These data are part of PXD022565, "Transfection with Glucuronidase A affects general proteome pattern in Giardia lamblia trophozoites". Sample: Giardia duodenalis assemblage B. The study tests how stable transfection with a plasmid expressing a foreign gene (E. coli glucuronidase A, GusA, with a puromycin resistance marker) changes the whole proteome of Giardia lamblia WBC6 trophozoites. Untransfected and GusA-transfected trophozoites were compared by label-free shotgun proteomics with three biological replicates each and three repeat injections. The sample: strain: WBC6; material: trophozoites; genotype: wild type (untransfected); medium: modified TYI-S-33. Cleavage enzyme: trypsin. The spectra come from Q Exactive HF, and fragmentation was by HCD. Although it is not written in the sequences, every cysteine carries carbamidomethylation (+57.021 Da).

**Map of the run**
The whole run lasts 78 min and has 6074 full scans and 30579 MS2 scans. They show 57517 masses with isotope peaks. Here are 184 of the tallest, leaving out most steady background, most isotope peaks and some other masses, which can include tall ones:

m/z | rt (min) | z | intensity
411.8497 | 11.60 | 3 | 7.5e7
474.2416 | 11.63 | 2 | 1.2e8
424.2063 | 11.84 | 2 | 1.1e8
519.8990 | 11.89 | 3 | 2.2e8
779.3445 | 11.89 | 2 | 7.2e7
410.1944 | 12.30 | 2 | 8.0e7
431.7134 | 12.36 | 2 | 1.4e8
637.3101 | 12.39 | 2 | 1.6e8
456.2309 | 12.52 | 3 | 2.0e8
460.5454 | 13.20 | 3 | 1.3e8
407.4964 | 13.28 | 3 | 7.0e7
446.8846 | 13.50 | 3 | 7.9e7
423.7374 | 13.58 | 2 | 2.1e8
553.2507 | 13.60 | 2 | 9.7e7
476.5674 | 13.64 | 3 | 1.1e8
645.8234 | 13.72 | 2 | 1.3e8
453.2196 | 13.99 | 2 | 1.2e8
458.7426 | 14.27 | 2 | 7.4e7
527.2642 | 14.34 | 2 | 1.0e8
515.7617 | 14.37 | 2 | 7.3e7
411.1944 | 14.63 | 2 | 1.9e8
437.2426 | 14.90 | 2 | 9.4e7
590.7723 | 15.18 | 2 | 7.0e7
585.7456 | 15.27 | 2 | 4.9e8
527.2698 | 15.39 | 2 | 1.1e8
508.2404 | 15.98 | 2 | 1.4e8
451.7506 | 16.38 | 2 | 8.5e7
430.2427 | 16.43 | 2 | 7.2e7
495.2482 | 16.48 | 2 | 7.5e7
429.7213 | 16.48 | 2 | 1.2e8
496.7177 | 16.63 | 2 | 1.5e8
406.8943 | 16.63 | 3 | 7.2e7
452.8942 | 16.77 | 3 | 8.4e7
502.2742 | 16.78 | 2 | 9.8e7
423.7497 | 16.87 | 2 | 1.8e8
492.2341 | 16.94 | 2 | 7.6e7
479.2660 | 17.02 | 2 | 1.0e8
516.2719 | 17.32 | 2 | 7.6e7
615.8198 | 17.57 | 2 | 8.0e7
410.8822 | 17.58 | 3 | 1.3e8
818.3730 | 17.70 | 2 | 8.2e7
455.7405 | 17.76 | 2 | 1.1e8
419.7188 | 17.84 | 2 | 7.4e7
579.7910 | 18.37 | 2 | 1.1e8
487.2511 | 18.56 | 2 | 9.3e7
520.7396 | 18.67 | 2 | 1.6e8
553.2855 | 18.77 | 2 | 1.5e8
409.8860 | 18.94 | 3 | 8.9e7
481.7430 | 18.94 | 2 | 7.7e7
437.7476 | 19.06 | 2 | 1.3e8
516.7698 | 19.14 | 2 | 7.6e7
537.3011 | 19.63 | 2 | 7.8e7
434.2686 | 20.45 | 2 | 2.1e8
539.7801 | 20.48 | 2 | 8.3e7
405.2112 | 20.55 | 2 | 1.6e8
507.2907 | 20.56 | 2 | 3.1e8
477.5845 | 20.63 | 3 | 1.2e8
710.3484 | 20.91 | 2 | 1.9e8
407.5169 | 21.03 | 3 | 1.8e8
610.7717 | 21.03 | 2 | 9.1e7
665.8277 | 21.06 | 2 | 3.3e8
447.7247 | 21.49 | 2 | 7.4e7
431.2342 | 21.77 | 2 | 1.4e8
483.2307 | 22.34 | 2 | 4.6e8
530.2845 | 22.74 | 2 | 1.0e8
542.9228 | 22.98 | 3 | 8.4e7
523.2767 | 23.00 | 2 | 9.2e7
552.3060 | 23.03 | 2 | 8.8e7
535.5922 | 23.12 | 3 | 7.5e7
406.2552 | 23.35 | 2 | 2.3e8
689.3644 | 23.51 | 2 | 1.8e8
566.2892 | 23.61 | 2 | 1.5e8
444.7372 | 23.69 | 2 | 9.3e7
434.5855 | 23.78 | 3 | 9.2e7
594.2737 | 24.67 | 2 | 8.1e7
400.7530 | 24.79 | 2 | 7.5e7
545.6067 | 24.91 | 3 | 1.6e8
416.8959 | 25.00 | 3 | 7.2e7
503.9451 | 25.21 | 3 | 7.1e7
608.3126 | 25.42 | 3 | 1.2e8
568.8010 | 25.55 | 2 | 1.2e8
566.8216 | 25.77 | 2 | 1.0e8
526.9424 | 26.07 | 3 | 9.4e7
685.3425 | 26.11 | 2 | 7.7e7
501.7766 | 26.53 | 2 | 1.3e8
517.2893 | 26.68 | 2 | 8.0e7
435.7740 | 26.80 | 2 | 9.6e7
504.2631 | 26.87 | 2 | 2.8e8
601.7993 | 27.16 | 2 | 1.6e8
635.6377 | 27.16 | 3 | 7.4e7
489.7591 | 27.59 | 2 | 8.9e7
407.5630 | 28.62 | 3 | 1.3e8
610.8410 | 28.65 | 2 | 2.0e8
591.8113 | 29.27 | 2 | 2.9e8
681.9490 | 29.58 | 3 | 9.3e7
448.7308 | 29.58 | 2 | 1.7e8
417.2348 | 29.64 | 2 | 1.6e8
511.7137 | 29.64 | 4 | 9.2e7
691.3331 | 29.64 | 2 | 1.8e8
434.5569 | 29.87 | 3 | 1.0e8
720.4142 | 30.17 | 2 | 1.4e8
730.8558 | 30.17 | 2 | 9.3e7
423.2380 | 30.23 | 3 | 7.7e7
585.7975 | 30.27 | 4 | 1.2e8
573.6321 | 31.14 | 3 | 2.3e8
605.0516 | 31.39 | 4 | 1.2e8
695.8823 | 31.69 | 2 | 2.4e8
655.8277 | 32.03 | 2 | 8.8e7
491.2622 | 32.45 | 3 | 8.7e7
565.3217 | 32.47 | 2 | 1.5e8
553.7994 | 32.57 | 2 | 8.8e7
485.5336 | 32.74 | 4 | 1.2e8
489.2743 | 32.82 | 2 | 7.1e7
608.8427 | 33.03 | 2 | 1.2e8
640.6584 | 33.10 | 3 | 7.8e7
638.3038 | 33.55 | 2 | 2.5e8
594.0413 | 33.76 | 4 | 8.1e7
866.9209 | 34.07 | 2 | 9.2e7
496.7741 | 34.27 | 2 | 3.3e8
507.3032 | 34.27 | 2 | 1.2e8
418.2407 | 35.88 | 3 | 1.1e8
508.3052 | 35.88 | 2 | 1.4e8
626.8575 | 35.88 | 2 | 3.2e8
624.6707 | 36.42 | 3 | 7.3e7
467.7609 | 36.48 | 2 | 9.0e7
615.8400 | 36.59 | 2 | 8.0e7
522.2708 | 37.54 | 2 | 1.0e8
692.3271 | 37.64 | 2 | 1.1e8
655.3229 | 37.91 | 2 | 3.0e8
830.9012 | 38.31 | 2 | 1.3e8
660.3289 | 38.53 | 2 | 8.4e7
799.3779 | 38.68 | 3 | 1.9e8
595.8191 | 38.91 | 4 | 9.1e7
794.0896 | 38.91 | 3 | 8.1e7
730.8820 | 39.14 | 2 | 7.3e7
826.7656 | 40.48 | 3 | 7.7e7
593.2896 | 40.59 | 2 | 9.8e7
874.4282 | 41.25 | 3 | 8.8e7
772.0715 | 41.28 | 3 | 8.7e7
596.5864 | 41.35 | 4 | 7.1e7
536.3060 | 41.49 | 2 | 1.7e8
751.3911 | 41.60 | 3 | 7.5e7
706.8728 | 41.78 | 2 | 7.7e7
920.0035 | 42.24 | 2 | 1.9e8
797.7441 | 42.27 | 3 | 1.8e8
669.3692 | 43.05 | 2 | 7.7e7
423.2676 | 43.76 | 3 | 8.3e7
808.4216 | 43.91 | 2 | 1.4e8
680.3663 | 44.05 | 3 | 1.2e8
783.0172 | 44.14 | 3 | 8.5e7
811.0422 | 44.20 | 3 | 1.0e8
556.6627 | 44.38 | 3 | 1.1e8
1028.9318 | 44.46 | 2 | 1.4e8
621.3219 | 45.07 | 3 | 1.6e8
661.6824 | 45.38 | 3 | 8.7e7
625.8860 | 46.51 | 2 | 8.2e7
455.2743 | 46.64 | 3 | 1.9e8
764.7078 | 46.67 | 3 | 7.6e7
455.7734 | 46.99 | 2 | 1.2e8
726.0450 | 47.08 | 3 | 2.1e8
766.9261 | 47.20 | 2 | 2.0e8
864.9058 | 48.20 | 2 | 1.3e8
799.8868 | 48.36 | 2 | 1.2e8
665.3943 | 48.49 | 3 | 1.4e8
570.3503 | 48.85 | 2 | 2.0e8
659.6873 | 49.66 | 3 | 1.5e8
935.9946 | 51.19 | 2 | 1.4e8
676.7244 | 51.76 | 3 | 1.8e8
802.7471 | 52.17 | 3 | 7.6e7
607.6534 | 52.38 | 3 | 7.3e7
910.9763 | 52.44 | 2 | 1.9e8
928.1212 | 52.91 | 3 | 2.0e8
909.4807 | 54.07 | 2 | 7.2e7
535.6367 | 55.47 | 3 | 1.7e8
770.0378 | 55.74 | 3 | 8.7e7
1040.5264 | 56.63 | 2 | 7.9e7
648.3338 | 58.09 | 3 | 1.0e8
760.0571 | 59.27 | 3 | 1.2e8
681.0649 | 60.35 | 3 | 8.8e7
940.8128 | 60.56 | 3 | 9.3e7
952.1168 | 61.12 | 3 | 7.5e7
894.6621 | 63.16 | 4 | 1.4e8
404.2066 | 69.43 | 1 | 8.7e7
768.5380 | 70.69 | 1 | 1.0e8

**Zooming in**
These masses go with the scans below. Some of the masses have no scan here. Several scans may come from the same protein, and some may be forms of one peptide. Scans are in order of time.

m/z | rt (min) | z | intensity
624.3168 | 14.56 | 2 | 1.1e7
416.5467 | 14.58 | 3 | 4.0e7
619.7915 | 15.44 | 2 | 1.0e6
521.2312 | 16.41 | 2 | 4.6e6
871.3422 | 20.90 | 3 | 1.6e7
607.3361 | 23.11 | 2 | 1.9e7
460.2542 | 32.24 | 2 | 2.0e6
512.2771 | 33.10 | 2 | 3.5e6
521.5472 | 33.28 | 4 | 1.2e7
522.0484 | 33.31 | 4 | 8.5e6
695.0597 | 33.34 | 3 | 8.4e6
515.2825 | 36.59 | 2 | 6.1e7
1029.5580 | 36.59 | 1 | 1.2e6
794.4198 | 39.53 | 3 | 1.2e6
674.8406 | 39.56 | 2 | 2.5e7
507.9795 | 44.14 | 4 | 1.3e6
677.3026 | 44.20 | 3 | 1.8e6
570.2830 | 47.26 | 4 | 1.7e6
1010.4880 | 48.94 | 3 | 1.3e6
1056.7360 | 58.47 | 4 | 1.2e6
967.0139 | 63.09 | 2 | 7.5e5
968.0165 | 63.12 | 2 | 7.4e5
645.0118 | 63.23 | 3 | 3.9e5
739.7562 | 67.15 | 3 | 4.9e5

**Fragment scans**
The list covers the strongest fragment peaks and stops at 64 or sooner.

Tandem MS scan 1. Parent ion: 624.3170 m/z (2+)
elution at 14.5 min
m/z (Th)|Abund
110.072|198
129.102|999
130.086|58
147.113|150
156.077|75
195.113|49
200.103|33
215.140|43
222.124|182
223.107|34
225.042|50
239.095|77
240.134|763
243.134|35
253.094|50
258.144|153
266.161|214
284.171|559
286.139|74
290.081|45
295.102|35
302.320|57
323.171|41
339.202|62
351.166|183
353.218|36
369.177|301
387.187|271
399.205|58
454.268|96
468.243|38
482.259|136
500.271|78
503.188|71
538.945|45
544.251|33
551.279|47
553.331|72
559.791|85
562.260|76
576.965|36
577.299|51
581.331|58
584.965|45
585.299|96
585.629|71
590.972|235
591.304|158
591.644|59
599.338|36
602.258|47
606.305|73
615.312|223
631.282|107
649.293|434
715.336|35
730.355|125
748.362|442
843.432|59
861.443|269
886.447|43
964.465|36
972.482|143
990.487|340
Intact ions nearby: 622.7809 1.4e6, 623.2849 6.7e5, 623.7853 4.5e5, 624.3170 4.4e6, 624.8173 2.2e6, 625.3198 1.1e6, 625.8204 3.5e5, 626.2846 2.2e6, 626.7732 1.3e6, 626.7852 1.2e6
Proposed peptide: EKEIVSYDHK [99%]
Matched peaks: imm H 110.072, y1-H2O 129.102, y1-NH3 130.086, y1 147.113, internal-EI-CO 215.140, b2-H2O 240.134, internal-EI 243.134, internal-DH 253.094, b2 258.144, y2-H2O 266.161, y2 284.171, b3-H2O 369.177, b3 387.187, b4-H2O 482.259, b4 500.271, internal-SYDH 503.188, y4-H2O 544.251, y9-NH3++ 551.279, y9++ 559.791, y4 562.260, b5-H2O 581.331, b5 599.338, prec-H2O++ 615.312, y5-H2O 631.282, y5 649.293, y6-H2O 730.355, y6 748.362, y7-H2O 843.432, y7 861.443, b8 964.465, y8-H2O 972.482, y8 990.487

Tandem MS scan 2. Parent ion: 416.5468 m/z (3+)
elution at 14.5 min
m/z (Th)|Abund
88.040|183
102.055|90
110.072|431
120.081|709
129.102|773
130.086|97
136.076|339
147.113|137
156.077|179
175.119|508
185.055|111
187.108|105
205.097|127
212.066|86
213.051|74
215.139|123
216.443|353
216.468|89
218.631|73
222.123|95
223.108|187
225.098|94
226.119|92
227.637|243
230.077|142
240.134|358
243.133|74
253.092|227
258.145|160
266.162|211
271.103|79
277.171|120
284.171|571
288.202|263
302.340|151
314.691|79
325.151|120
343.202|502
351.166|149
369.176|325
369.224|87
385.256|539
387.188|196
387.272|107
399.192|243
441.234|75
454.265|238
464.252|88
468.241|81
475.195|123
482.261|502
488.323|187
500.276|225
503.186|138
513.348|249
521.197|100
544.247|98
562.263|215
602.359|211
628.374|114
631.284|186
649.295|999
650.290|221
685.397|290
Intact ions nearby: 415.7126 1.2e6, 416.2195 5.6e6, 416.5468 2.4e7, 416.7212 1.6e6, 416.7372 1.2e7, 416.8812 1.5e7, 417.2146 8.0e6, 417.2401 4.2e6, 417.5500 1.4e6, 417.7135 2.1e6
Same neutral mass as scan 1, in a different charge state and at about the same time. Shared peaks include that scan's b2, b3, b4, y1, y2, y4 and y5.
Proposed peptide: EKEIVSYDHK [99%]
Matched peaks: imm D 88.040, a1 102.055, imm H 110.072, y1-H2O 129.102, y1-NH3 130.086, imm Y 136.076, y1 147.113, b2-H2O 240.134, b2 258.145, y2-H2O 266.162, y2 284.171, y5++ 325.151, b3-H2O 369.176, b3 387.188, b4-H2O 482.261, b4 500.276, internal-SYDH 503.186, y4-H2O 544.247, y4 562.263, y5-H2O 631.284, y5 649.295
Likely co-fragmented peptide: FGDKPIR, 2+, precursor 416.74. Ions: y1 175.119, b2 205.097, y2 288.202, y3 385.256, y4 513.348, y5 628.374, y6 685.397

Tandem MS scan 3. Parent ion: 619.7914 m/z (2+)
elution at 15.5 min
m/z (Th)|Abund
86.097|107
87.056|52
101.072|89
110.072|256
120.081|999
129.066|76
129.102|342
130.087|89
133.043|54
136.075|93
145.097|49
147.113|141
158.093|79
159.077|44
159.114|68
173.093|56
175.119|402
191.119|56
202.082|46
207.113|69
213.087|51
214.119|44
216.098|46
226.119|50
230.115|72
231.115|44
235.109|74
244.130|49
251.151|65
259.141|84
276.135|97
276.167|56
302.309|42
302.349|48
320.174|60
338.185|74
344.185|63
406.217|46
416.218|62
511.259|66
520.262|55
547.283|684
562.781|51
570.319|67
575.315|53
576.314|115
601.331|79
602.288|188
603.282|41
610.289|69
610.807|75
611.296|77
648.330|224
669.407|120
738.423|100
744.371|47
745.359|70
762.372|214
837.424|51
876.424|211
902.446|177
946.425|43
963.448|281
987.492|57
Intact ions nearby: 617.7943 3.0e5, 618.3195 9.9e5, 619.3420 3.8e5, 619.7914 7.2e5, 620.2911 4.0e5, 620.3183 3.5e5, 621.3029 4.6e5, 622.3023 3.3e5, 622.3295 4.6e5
Proposed peptide: GAFSNNTPSSTR [99%]
Matched peaks: imm N 87.056, a2 101.072, imm F 120.081, b2 129.066, y1-NH3 158.093, y1 175.119, internal-SN 202.082, internal-FS-CO 207.113, internal-NT 216.098, internal-FS 235.109, y2-NH3 259.141, b3 276.135, y2 276.167, y5 547.283, y6 648.330, y7 762.372, y8 876.424, y9-NH3 946.425, y9 963.448

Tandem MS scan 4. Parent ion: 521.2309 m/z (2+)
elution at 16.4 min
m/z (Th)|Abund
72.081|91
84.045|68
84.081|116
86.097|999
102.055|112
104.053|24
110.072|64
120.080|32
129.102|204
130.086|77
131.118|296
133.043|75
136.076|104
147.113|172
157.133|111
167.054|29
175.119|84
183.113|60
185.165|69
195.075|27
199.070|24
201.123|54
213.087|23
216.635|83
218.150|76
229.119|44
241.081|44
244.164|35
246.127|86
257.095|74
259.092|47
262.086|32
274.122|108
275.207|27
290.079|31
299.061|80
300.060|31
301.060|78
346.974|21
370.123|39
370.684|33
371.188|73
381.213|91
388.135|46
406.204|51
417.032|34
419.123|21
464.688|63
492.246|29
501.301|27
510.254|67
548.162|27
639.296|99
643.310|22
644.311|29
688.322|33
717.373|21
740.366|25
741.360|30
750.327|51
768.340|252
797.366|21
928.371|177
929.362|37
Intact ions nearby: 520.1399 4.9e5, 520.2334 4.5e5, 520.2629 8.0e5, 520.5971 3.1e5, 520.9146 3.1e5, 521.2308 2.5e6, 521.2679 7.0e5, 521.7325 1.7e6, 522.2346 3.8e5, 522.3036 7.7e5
Proposed peptide: LCEEEYAK [99%]
Matched peaks: imm E-H2O 84.045, imm K-NH3 84.081, imm L/I 86.097, imm E 102.055, y1-H2O 129.102, y1-NH3 130.086, imm C(cam) 133.043, imm Y 136.076, y1 147.113, y2-NH3 201.123, y2 218.150, internal-EE-H2O 241.081, a2 246.127, internal-EE 259.092, internal-CE-CO 262.086, b2 274.122, internal-CE 290.079, internal-EEE-H2O 370.123, y3 381.213, internal-EEE 388.135, internal-CEE 419.123, y7++ 464.688, y4-H2O 492.246, y4 510.254, internal-CEEE 548.162, y5 639.296, y6-H2O 750.327, y6 768.340, y7 928.371

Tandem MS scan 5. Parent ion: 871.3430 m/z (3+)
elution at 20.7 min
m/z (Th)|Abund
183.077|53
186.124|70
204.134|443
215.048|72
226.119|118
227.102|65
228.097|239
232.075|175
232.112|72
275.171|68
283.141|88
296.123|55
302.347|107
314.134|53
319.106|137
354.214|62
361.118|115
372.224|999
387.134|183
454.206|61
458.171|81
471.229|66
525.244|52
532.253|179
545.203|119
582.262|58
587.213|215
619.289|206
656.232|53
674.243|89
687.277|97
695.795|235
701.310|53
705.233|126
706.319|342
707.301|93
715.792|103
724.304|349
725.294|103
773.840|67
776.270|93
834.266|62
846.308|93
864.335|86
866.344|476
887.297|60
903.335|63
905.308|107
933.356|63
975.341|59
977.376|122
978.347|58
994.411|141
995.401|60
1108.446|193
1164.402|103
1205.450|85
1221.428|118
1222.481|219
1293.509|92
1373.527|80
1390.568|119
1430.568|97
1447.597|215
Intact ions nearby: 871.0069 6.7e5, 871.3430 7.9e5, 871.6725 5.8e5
Proposed peptide: no reliable match
Some peaks fit a peptide that may have been co-isolated: ACSPECAECVGPANNQCSSCPAGK, 3+, precursor 871.01. Ions: y2 204.134, b2 232.075, y3 275.171, b3 319.106, y4 372.224, y5 532.253, b5 545.203, y6 619.289, b6 705.233, y7 706.319, b7 776.270, y8 866.344, b8 905.308, y9 994.411, y10 1108.446, b11 1221.428, y14 1447.597

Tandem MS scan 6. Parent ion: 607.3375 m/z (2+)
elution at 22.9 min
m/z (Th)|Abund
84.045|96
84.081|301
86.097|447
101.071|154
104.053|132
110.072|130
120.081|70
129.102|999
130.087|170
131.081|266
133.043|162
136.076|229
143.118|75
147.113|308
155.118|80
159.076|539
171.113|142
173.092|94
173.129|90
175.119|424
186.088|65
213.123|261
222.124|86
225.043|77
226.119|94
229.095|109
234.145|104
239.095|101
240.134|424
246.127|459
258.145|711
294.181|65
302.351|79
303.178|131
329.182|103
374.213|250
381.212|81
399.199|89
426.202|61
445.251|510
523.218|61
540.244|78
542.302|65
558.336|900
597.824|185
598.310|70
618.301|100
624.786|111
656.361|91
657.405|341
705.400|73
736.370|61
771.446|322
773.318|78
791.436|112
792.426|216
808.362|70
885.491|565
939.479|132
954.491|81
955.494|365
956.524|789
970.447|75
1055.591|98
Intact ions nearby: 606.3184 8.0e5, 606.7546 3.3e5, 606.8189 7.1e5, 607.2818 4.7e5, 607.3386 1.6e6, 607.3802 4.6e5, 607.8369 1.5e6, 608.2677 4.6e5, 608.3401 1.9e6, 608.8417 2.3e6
Proposed peptide: SAVANNVLAAQR [99%]
Matched peaks: imm Q-NH3 84.045, imm L/I 86.097, imm Q 101.071, a2 131.081, internal-AV-CO 143.118, b2 159.076, internal-AV 171.113, y1 175.119, internal-AN 186.088, internal-NN 229.095, b3-H2O 240.134, b3 258.145, y2 303.178, b4 329.182, y3 374.213, internal-VANN 399.199, b5-NH3 426.202, y4 445.251, b6-NH3 540.244, y5 558.336, y6 657.405, y7 771.446, y8 885.491, y9 956.524, y10 1055.591

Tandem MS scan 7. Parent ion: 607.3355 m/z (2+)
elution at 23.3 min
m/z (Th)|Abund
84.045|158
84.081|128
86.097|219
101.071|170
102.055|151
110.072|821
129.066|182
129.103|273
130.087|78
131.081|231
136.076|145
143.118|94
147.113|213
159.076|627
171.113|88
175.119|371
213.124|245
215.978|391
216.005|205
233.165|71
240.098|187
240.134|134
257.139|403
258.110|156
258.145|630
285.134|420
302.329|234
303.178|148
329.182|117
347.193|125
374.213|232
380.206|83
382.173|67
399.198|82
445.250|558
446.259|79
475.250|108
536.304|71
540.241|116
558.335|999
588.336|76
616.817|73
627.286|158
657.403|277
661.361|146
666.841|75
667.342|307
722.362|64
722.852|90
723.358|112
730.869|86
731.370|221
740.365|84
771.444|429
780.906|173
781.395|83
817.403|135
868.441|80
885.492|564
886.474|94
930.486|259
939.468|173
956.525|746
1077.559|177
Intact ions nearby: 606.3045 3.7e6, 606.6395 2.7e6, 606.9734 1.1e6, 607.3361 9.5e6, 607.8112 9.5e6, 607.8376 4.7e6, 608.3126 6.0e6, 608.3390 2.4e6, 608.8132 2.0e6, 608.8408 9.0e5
The same precursor as scan 6 and at about the same time. Shared peaks include that scan's y2, y3, y4, y5, y6, y7, y8 and y9.
Proposed peptide: SAVANNVLAAQR [99%]
Matched peaks: imm Q-NH3 84.045, imm L/I 86.097, imm Q 101.071, a2 131.081, internal-AV-CO 143.118, b2 159.076, internal-AV 171.113, y1 175.119, b3-H2O 240.134, b3 258.145, y2 303.178, b4 329.182, y3 374.213, internal-VANN 399.198, y4 445.250, b6-NH3 540.241, y5 558.335, y6 657.403, y7 771.444, y8 885.492, y9 956.525
Likely co-fragmented peptide: HFINDLQAEK, 2+, precursor 607.81. Ions: y1 147.113, b2 285.134, y3 347.193, y4 475.250, y5 588.336, b5 627.286, y7 817.403, y8 930.486, b8 939.468, y9 1077.559

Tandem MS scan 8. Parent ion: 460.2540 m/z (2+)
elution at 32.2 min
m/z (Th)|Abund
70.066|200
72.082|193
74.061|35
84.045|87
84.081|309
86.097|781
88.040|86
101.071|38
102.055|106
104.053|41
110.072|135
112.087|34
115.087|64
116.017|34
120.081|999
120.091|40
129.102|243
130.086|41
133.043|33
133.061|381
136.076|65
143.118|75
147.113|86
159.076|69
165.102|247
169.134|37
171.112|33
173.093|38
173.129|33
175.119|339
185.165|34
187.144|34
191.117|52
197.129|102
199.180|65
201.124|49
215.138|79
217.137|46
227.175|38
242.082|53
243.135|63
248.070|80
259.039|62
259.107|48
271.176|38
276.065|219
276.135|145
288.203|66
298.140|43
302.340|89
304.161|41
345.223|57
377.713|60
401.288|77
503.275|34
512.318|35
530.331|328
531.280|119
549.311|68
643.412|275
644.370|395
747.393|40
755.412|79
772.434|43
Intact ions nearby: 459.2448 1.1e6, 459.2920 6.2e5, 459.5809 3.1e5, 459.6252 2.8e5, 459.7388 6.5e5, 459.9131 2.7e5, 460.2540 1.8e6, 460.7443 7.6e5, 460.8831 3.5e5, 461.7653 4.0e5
Proposed peptide: FQLNIER [99%]
Source protein: Nuclear pore localisation protein Npl4 ubiquitin-like domain-containing protein (QR46_0921, A0A132NYA7)
Matched peaks: imm E-H2O 84.045, imm L/I 86.097, imm Q 101.071, imm E 102.055, imm R-NH3 112.087, imm F 120.081, y1 175.119, b2-NH3 259.107, b2 276.135, y2 304.161, y6-H2O++ 377.713, y4 531.280, y5 644.370, y6-NH3 755.412, y6 772.434

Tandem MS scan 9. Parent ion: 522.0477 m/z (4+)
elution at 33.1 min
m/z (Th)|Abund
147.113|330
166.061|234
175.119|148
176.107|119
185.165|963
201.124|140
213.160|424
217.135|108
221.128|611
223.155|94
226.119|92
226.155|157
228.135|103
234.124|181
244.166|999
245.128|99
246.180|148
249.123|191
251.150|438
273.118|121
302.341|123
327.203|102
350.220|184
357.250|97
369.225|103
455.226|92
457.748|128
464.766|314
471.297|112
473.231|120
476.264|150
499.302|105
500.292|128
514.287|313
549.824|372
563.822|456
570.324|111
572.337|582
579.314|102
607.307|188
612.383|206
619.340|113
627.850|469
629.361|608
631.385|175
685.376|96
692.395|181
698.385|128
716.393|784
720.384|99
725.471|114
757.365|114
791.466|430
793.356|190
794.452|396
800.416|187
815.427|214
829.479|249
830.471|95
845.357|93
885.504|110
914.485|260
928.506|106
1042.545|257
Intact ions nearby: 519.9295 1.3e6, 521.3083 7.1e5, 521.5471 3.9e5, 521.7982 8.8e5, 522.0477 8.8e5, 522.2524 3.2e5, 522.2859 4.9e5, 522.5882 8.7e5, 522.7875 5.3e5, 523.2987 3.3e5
Proposed peptide: VINKDGRPFVQLSGTNLPK as its M+2 isotope [99%]
Matched peaks: y1 147.113, a2 185.165, internal-LS 201.124, b2 213.160, internal-PF-CO 217.135, y2-H2O 226.155, internal-IN 228.135, y2 244.166, internal-PF 245.128, internal-GTN 273.118, b3 327.203, y3 357.250, y4 471.297, b9++ 514.287, b10++ 563.822, b5 570.324, y5 572.337, b11-NH3++ 619.340, b11++ 627.850, y6 629.361, y7-H2O 698.385, y7 716.393, y8 829.479

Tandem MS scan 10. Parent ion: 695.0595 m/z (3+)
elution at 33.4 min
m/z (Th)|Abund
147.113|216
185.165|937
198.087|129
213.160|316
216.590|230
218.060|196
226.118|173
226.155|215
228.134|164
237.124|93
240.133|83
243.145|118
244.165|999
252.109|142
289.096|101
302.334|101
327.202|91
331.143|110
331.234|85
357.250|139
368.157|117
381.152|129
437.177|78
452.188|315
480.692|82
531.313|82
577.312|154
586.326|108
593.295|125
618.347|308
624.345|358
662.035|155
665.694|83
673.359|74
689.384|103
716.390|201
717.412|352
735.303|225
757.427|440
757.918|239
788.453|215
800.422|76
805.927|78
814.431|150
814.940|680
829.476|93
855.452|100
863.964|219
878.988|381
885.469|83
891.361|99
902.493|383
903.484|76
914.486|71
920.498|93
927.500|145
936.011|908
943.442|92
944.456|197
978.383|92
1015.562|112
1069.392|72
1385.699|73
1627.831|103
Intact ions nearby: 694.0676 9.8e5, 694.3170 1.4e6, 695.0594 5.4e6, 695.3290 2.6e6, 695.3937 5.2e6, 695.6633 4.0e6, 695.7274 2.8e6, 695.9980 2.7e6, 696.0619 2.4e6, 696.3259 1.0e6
Proposed peptide: VINKDGRPFVQLSGTNLPK [99%]
Matched peaks: y1 147.113, a2 185.165, b2 213.160, y2-H2O 226.155, internal-IN 228.134, internal-NK 243.145, y2 244.165, b3 327.202, y3 357.250, y16+++ 586.326, y17+++ 624.345, y18+++ 662.035, prec-NH3+++ 689.384, y7 716.390, y14++ 757.427, y15++ 814.940, y8 829.476, b16-NH3++ 855.452, b16++ 863.964, y16++ 878.988, b17++ 920.498, y17-NH3++ 927.500, y17++ 936.011
Likely co-fragmented peptide: NHEAPGESSCLNAVSAELAK, 3+, precursor 695.33. Ions: b2 252.109, y3 331.234, b3 381.152, b4 452.188, y5 531.313, y6 618.347, y7 717.412, b7 735.303, y8 788.453, y9 902.493, b10 1069.392

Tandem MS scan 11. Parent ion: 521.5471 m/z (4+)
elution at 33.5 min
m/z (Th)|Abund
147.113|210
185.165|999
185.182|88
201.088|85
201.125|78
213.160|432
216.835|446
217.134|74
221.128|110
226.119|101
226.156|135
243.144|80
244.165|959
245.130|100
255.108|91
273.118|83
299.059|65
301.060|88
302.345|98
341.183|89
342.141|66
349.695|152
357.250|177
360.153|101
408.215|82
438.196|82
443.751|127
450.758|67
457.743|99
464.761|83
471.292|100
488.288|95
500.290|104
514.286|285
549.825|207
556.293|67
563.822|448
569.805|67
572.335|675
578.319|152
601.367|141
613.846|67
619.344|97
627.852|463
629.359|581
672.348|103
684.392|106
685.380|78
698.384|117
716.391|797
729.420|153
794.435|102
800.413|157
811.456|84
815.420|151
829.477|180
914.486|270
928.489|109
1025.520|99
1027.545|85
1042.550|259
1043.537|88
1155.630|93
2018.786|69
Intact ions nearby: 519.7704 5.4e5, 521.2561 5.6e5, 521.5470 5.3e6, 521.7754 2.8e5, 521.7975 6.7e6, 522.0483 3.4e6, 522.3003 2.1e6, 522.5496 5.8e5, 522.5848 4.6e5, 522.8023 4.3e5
Same neutral mass as scan 10, at another charge and at about the same time. The peaks in common include that scan's b2, y1, y2, y3, y7 and y8.
Proposed peptide: VINKDGRPFVQLSGTNLPK [99%]
Matched peaks: y1 147.113, a2 185.165, internal-LS 201.125, b2 213.160, internal-PF-CO 217.134, y2-H2O 226.156, internal-NK 243.144, y2 244.165, internal-PF 245.130, internal-GTN-H2O 255.108, internal-GTN 273.118, y7-H2O++ 349.695, y3 357.250, internal-SGTN 360.153, y4 471.292, internal-FVQL 488.288, b9++ 514.286, b10++ 563.822, y5 572.335, b11-NH3++ 619.344, b11++ 627.852, y6 629.359, b12++ 684.392, y7-H2O 698.384, y7 716.391, y8-H2O 811.456, y8 829.477

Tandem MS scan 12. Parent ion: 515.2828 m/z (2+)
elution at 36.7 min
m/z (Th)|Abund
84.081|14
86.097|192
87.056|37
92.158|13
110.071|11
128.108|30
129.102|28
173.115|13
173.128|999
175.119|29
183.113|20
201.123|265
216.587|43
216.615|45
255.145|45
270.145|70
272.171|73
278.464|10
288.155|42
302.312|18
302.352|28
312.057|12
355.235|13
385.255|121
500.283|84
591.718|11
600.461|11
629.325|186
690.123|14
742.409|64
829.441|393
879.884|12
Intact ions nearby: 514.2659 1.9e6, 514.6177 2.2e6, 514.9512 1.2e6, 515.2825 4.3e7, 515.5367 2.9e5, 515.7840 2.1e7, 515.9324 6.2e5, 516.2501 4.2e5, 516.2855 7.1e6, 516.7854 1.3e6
Proposed peptide: SISLEDLPR [99%]
Matched peaks: imm L/I 86.097, a2 173.128, y1 175.119, b2-H2O 183.113, b2 201.123, y2-NH3 255.145, b3-H2O 270.145, y2 272.171, b3 288.155, y3 385.255, y4 500.283, y5 629.325, y6 742.409, y7 829.441

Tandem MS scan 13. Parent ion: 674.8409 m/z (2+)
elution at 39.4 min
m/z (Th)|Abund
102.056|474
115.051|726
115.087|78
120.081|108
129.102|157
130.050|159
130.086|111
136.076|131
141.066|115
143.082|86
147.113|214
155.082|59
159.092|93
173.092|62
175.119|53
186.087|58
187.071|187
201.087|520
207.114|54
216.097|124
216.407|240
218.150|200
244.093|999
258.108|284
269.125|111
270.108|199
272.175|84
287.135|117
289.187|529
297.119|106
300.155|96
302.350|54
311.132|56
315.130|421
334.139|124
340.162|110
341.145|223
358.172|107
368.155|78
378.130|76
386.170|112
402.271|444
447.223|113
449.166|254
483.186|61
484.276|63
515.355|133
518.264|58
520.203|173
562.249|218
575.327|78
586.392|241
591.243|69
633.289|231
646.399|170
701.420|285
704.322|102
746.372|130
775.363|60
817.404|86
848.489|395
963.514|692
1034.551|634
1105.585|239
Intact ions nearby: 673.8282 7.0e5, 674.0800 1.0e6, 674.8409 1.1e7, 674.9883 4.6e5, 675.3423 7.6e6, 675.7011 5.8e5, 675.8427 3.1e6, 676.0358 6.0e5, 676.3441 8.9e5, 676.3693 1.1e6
Proposed peptide: GGEAADFDAIIAAK [99%]
Matched peaks: imm E 102.056, b2 115.051, internal-AA-CO 115.087, imm F 120.081, y1-H2O 129.102, y1-NH3 130.086, internal-AA 143.082, y1 147.113, internal-EA-CO 173.092, internal-GE 187.071, internal-EA 201.087, a3 216.097, y2 218.150, b3 244.093, internal-GEA 258.108, a4 287.135, y3 289.187, b4-H2O 297.119, internal-DAI 300.155, b4 315.130, internal-ADF 334.139, a5 358.172, b5-H2O 368.155, internal-DFD 378.130, b5 386.170, y4 402.271, internal-FDAI 447.223, internal-ADFD 449.166, b6-H2O 483.186, y5 515.355, y6 586.392, y7 701.420, y8 848.489, y9 963.514, y10 1034.551, y11 1105.585

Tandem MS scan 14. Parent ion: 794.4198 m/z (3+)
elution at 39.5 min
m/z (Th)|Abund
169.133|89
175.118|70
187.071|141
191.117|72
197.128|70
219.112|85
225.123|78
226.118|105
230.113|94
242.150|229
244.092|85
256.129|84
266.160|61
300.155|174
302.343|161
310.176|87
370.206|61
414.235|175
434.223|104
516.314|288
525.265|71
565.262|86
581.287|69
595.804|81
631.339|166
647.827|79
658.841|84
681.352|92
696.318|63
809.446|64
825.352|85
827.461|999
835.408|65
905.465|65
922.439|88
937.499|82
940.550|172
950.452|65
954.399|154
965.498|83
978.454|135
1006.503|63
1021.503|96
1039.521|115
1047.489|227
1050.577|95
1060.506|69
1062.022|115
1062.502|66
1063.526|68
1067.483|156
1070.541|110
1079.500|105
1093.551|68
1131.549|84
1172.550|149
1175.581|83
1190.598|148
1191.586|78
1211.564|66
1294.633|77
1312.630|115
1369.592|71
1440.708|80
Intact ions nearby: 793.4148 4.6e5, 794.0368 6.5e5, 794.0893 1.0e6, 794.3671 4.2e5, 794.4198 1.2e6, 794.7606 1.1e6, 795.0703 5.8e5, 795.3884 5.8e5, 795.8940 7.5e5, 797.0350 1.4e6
Proposed peptide: LQKAMEALAIHKPDNPCGFLK [90%]
Source protein: Adenylate kinase (QR46_4577, A0A132NN80)
Matched peaks: b2-NH3 225.123, b2 242.150, y7 835.408, y16++ 905.465, y18++ 1006.503, y9 1047.489, y19++ 1070.541, y10 1175.581, y11-H2O 1294.633, y11 1312.630
Likely co-fragmented peptide: EGLMTTVHAVTATQLPVDGPSKK, 3+, precursor 794.09. Ions: b2 187.071, b3 300.155, y5 516.314, y6 631.339, y8 827.461, b10 1039.521, b14 1440.708

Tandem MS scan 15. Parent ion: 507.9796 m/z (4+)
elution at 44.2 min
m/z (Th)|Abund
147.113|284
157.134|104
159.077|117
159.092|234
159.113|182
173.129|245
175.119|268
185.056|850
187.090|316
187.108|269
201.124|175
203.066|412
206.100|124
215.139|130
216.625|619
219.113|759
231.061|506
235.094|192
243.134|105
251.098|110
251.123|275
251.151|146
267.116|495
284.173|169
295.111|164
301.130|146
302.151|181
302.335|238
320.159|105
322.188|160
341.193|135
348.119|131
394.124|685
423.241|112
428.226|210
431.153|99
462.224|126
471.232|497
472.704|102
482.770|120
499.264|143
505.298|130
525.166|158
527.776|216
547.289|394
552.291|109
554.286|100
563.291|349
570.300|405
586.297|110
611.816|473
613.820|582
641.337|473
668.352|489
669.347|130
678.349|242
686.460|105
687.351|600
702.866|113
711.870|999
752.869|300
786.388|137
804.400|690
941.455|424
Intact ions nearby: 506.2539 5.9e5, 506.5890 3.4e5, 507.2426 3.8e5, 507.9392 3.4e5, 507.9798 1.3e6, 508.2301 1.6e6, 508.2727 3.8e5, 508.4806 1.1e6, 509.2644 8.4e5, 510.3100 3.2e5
Proposed peptide: DDYMMFTALHYAAASGHK [99%]
Matched peaks: y1 147.113, internal-AS 159.077, a2 203.066, y4-NH3++ 206.100, b2 231.061, internal-LH 251.151, internal-YM-CO 267.116, y2 284.173, internal-YM 295.111, internal-HY 301.130, internal-FTA-H2O 302.151, internal-FTA 320.159, internal-ALH 322.188, y3 341.193, b3 394.124, y4 428.226, y9-H2O++ 462.224, y9++ 471.232, y5 499.264, b4 525.166, y10++ 527.776, y6-H2O 552.291, y11-H2O++ 554.286, y11++ 563.291, y6 570.300, y12++ 613.820, y7 641.337, y13-H2O++ 678.349, y13++ 687.351, y14++ 752.869, y8-H2O 786.388, y8 804.400, y9 941.455

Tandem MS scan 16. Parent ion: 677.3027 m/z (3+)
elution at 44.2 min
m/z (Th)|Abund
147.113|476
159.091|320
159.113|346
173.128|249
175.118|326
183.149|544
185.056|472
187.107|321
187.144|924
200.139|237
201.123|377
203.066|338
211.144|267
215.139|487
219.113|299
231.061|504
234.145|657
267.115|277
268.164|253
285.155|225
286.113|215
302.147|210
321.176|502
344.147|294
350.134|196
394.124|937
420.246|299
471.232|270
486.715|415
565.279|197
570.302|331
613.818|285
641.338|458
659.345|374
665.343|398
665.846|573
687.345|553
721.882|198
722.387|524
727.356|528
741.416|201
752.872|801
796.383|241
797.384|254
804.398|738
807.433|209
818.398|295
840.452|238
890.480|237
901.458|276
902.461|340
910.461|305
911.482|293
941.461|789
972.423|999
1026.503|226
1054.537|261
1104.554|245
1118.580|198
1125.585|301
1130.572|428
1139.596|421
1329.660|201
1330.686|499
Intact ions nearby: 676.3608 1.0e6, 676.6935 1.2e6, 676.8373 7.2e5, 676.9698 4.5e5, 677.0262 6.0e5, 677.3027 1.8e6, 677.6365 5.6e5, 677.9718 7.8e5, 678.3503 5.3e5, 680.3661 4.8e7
Proposed peptide: DDYMMFTALHYAAASGHK as its M+1 isotope [99%]
Matched peaks: y1 147.113, a2 203.066, b2 231.061, y7++ 321.176, b3 394.124, y9++ 471.232, y6 570.302, y12++ 613.818, y7 641.338, y13++ 687.345, y14++ 752.872, y8 804.398, y15++ 818.398, y9 941.461, y10 1054.537, y11 1125.585

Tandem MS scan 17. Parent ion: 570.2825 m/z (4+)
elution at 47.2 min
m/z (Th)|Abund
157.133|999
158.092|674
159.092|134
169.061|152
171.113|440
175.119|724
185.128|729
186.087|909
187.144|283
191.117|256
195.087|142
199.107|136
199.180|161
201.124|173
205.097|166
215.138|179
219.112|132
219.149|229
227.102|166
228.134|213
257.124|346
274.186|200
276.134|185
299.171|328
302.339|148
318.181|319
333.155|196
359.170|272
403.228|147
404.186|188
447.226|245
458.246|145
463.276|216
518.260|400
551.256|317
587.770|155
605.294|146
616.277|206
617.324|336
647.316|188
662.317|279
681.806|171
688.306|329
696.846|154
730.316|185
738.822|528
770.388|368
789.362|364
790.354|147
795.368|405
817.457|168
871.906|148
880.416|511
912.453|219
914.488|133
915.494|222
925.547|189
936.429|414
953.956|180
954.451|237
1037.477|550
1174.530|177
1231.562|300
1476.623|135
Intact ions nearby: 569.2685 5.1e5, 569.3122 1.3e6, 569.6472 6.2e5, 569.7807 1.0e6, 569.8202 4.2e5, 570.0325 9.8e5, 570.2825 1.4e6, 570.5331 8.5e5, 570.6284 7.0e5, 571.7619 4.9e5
Proposed peptide: IANAFGLINMGHTFTHFNDR as its M+2 isotope [98%]
Source protein: Nuclear pore localisation protein Npl4 ubiquitin-like domain-containing protein (QR46_0921, A0A132NYA7)
Matched peaks: a2 157.133, y1-NH3 158.092, internal-GL 171.113, y1 175.119, b2 185.128, internal-AN 186.087, internal-AF-CO 191.117, internal-GH 195.087, internal-FG 205.097, internal-AF 219.112, internal-IN 228.134, internal-ANA 257.124, y4++ 276.134, b3 299.171, internal-FGL 318.181, internal-NAF 333.155, y3 404.186, y4 551.256, y9++ 587.770, y10++ 616.277, b13-NH3++ 662.317, y11++ 681.806, y5 688.306, y12-NH3++ 730.316, y12++ 738.822, y6 789.362, y13++ 795.368, y15-NH3++ 871.906, y15++ 880.416, y7 936.429, y16++ 953.956, y16++ iso1 954.451, y8 1037.477, y9 1174.530, y10 1231.562, y12 1476.623

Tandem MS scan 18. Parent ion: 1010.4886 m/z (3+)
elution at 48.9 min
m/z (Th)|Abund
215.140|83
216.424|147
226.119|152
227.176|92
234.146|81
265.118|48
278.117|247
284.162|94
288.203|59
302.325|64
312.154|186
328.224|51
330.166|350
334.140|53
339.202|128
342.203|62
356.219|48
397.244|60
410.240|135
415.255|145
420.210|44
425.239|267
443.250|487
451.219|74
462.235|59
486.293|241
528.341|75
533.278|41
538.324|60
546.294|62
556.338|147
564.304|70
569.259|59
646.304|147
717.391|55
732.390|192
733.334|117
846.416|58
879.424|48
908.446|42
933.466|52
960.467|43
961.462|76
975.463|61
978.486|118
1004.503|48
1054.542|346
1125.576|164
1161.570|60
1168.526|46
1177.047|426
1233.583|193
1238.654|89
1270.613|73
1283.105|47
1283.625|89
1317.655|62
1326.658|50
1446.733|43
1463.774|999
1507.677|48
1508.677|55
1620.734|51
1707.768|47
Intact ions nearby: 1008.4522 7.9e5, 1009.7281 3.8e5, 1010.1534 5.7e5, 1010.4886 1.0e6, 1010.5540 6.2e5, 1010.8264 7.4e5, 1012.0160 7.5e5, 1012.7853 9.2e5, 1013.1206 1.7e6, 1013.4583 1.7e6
Proposed peptide: LSTYVLPEMNRPNSSAFFEISPEADSK [90%]
Matched peaks: y2 234.146, b3-H2O 284.162, y4 420.210, b5-H2O 546.294, b5 564.304, y6 646.304, y7 733.334, y8 846.416, y9 975.463, prec-H2O+++ 1004.503, y21-NH3++ 1168.526, y21++ 1177.047, y22++ 1233.583, y23++ 1283.105, y16-H2O 1707.768

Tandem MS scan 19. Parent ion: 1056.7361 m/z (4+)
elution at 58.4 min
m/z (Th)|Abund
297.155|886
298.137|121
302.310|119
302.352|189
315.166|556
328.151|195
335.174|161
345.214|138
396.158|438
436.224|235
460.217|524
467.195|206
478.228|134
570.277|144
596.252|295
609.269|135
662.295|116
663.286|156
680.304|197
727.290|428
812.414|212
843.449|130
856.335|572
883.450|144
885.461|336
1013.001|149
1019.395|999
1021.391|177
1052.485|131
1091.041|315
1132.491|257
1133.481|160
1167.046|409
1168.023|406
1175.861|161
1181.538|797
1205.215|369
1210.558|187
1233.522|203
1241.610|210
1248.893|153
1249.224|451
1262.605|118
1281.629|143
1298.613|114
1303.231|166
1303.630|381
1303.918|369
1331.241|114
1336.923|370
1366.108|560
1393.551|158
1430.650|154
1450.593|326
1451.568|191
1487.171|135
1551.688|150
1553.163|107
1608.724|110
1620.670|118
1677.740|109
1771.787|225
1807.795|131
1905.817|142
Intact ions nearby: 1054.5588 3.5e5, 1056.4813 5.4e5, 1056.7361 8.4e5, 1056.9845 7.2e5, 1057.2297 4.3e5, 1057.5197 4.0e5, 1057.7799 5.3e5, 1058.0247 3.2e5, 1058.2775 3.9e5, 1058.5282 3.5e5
Proposed peptide: NVTYMAPETIENKPWDGRVDVWGIGCTLYEMCTGMK as its M+2 isotope [90%]; alternatively NVTYMAPETIEN(+0.98)KPWDGRVDVWGIGCTLYEMCTGMK as its M+1 isotope [5%]
Either deamidation, or the instrument picked a heavier isotope.
Matched peaks, taking the likeliest candidate: b3-H2O 297.155, b3-NH3 298.137, b3 315.166, internal-PET 328.151, y3 335.174, internal-TYM 396.158, y4 436.224, b4-H2O 460.217, internal-TYMA 467.195, b4 478.228, internal-PETIE 570.277, y5 596.252, b5 609.269, b6-H2O 662.295, b6-NH3 663.286, b6 680.304, y6 727.290, y7 856.335, y8 1019.395, y9 1132.491, y20++ 1167.046, y30+++ 1181.538, y31+++ 1205.215, y10 1233.522, y32+++ 1248.893, y32+++ iso1 1249.224, y33+++ 1303.231, y34+++ 1336.923, y23++ 1366.108, y11 1393.551, y12 1450.593, y25++ 1487.171, y26++ 1551.688, y14 1620.670, y30++ 1771.787, y16 1905.817

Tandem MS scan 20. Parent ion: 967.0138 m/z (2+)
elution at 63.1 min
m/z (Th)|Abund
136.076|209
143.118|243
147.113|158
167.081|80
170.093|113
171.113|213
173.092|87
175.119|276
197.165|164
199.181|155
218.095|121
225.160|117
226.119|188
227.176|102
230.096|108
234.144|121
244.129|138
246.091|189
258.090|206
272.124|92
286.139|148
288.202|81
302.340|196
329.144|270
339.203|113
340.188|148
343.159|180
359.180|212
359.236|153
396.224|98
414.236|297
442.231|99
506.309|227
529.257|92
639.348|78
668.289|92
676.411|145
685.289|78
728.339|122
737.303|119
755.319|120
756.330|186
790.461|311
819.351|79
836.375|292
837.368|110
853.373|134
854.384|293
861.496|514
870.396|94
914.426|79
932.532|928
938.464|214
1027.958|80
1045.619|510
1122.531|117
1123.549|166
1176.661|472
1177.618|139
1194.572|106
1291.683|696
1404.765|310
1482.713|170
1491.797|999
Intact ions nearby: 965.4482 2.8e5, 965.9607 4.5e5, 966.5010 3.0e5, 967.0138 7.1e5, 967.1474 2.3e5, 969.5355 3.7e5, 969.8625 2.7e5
Proposed peptide: GIDGVSLDMLAANGIFALR [99%]
Matched peaks: a2 143.118, b2 171.113, y1 175.119, internal-GVS-H2O 226.119, internal-GVS 244.129, internal-DGV 272.124, b3 286.139, y2 288.202, b4 343.159, y3 359.236, a5 414.236, b5 442.231, y4 506.309, b6 529.257, y6 676.411, y7 790.461, y8 861.496, b9-H2O 870.396, y9 932.532, y10 1045.619, y11 1176.661, y12 1291.683, y13 1404.765, y14 1491.797

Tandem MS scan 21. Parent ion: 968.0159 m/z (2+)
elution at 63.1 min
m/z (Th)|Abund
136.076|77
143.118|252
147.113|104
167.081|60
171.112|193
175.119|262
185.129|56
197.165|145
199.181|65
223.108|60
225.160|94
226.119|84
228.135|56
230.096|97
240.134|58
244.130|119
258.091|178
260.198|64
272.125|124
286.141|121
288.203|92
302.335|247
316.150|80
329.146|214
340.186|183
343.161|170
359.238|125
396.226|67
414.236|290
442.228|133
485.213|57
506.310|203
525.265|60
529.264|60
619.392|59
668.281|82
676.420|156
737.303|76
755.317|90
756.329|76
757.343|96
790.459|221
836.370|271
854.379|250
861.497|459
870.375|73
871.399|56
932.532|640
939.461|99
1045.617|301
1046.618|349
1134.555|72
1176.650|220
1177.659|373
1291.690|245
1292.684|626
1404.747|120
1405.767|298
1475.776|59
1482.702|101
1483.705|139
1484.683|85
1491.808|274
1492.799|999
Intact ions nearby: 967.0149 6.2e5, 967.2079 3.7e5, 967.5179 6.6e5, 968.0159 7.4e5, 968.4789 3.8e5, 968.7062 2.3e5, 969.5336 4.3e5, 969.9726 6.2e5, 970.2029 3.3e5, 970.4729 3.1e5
Proposed peptide: GIDGVSLDMLAANGIFALR as its M+2 isotope [99%]
Matched peaks: a2 143.118, b2 171.112, y1 175.119, internal-GVS-H2O 226.119, internal-GVS 244.130, internal-DGV 272.125, b3 286.141, y2 288.203, internal-SLD 316.150, b4 343.161, y3 359.238, a5 414.236, b5 442.228, y4 506.310, b6 529.264, y5 619.392, y6 676.420, y7 790.459, y8 861.497, y9 932.532, y10 1045.617, y10 iso1 1046.618, y11 1176.650, y11 iso1 1177.659, y12 1291.690, y12 iso1 1292.684, y13 1404.747, y14 1491.808, y14 iso1 1492.799

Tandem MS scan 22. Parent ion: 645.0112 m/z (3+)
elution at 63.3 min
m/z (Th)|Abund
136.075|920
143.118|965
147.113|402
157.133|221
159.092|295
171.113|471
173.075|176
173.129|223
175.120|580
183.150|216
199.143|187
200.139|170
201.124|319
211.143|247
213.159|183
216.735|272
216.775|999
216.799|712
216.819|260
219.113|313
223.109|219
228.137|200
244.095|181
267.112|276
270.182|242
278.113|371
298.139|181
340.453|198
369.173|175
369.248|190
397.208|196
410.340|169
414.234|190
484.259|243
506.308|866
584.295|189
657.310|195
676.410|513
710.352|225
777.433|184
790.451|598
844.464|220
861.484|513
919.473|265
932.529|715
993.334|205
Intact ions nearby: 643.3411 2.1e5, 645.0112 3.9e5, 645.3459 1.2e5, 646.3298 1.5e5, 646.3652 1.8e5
The same neutral mass as scan 20, at another charge and at about the same time. Shared peaks include scan 20's b2, y1, y4, y6, y7, y8 and y9.
Proposed peptide: GIDGVSLDMLAANGIFALR [90%]
Matched peaks: a2 143.118, b2 171.113, y1 175.120, y4 506.308, y6 676.410, y7 790.451, y8-NH3 844.464, y8 861.484, y9 932.529

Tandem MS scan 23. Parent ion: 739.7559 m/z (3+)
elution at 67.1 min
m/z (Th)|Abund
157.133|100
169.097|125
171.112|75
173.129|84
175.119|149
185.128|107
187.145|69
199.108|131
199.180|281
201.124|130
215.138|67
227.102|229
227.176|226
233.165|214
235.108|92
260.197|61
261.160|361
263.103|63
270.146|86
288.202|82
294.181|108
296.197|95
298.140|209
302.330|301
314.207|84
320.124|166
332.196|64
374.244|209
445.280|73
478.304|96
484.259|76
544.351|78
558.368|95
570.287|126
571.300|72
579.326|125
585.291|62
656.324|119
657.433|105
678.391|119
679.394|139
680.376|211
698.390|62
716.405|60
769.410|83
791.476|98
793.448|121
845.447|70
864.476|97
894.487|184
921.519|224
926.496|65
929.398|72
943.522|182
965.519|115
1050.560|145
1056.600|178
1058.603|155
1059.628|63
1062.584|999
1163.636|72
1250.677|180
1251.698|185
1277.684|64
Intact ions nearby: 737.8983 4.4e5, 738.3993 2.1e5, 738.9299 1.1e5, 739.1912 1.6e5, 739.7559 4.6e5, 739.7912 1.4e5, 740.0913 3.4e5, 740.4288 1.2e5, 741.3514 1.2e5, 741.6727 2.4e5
Proposed peptide: LFLIAVGDNIVPATLSDALFK [99%]
Matched peaks: a2 233.165, b2 261.160, internal-PAT 270.146, y2 294.181, internal-ALF 332.196, b3 374.244, internal-FLIA 445.280, y4 478.304, b5 558.368, internal-PATLSD 585.291, b6 657.433, y7 793.448, y8 894.487, b9-NH3 926.496, b9 943.522, y9 965.519, b10 1056.600, y10 1062.584
Likely co-fragmented peptide: LLSLEEIVSFIGR, 2+, precursor 738.43. Ions: y1 175.119, b2 227.176, b3 314.207, y5 579.326, y6 678.391, y7 791.476

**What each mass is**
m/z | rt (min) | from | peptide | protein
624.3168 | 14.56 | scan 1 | EKEIVSYDHK | -
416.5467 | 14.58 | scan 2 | EKEIVSYDHK | -
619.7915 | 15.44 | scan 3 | GAFSNNTPSSTR | -
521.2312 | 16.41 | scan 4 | LCEEEYAK | -
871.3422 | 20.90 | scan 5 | unassigned | -
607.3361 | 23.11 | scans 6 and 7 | SAVANNVLAAQR | -
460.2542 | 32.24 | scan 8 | FQLNIER | Nuclear pore localisation protein Npl4 ubiquitin-like domain-containing protein (A0A132NYA7)
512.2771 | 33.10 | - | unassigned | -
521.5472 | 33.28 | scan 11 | VINKDGRPFVQLSGTNLPK | -
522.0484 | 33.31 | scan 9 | VINKDGRPFVQLSGTNLPK as its M+2 isotope | -
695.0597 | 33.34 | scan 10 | VINKDGRPFVQLSGTNLPK | -
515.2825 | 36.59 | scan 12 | SISLEDLPR | -
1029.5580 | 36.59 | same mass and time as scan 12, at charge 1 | SISLEDLPR | -
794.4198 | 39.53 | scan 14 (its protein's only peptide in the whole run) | LQKAMEALAIHKPDNPCGFLK | Adenylate kinase (A0A132NN80) (rests on one peptide)
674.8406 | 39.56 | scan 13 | GGEAADFDAIIAAK | -
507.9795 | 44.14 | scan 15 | DDYMMFTALHYAAASGHK | -
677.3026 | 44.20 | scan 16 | DDYMMFTALHYAAASGHK as its M+1 isotope | -
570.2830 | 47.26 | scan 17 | IANAFGLINMGHTFTHFNDR as its M+2 isotope | Nuclear pore localisation protein Npl4 ubiquitin-like domain-containing protein (A0A132NYA7)
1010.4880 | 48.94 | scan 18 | LSTYVLPEMNRPNSSAFFEISPEADSK | -
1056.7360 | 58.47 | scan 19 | NVTYMAPETIENKPWDGRVDVWGIGCTLYEMCTGMK as its M+2 isotope | -
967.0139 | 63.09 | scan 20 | GIDGVSLDMLAANGIFALR | -
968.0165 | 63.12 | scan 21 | GIDGVSLDMLAANGIFALR as its M+2 isotope | -
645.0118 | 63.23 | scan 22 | GIDGVSLDMLAANGIFALR | -
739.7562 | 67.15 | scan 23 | LFLIAVGDNIVPATLSDALFK | -

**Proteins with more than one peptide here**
- Scans 8 and 17: 2 peptides of Nuclear pore localisation protein Npl4 ubiquitin-like domain-containing protein (QR46_0921, A0A132NYA7). These scans cover residues 212-218 and 306-325 of its 527 residues.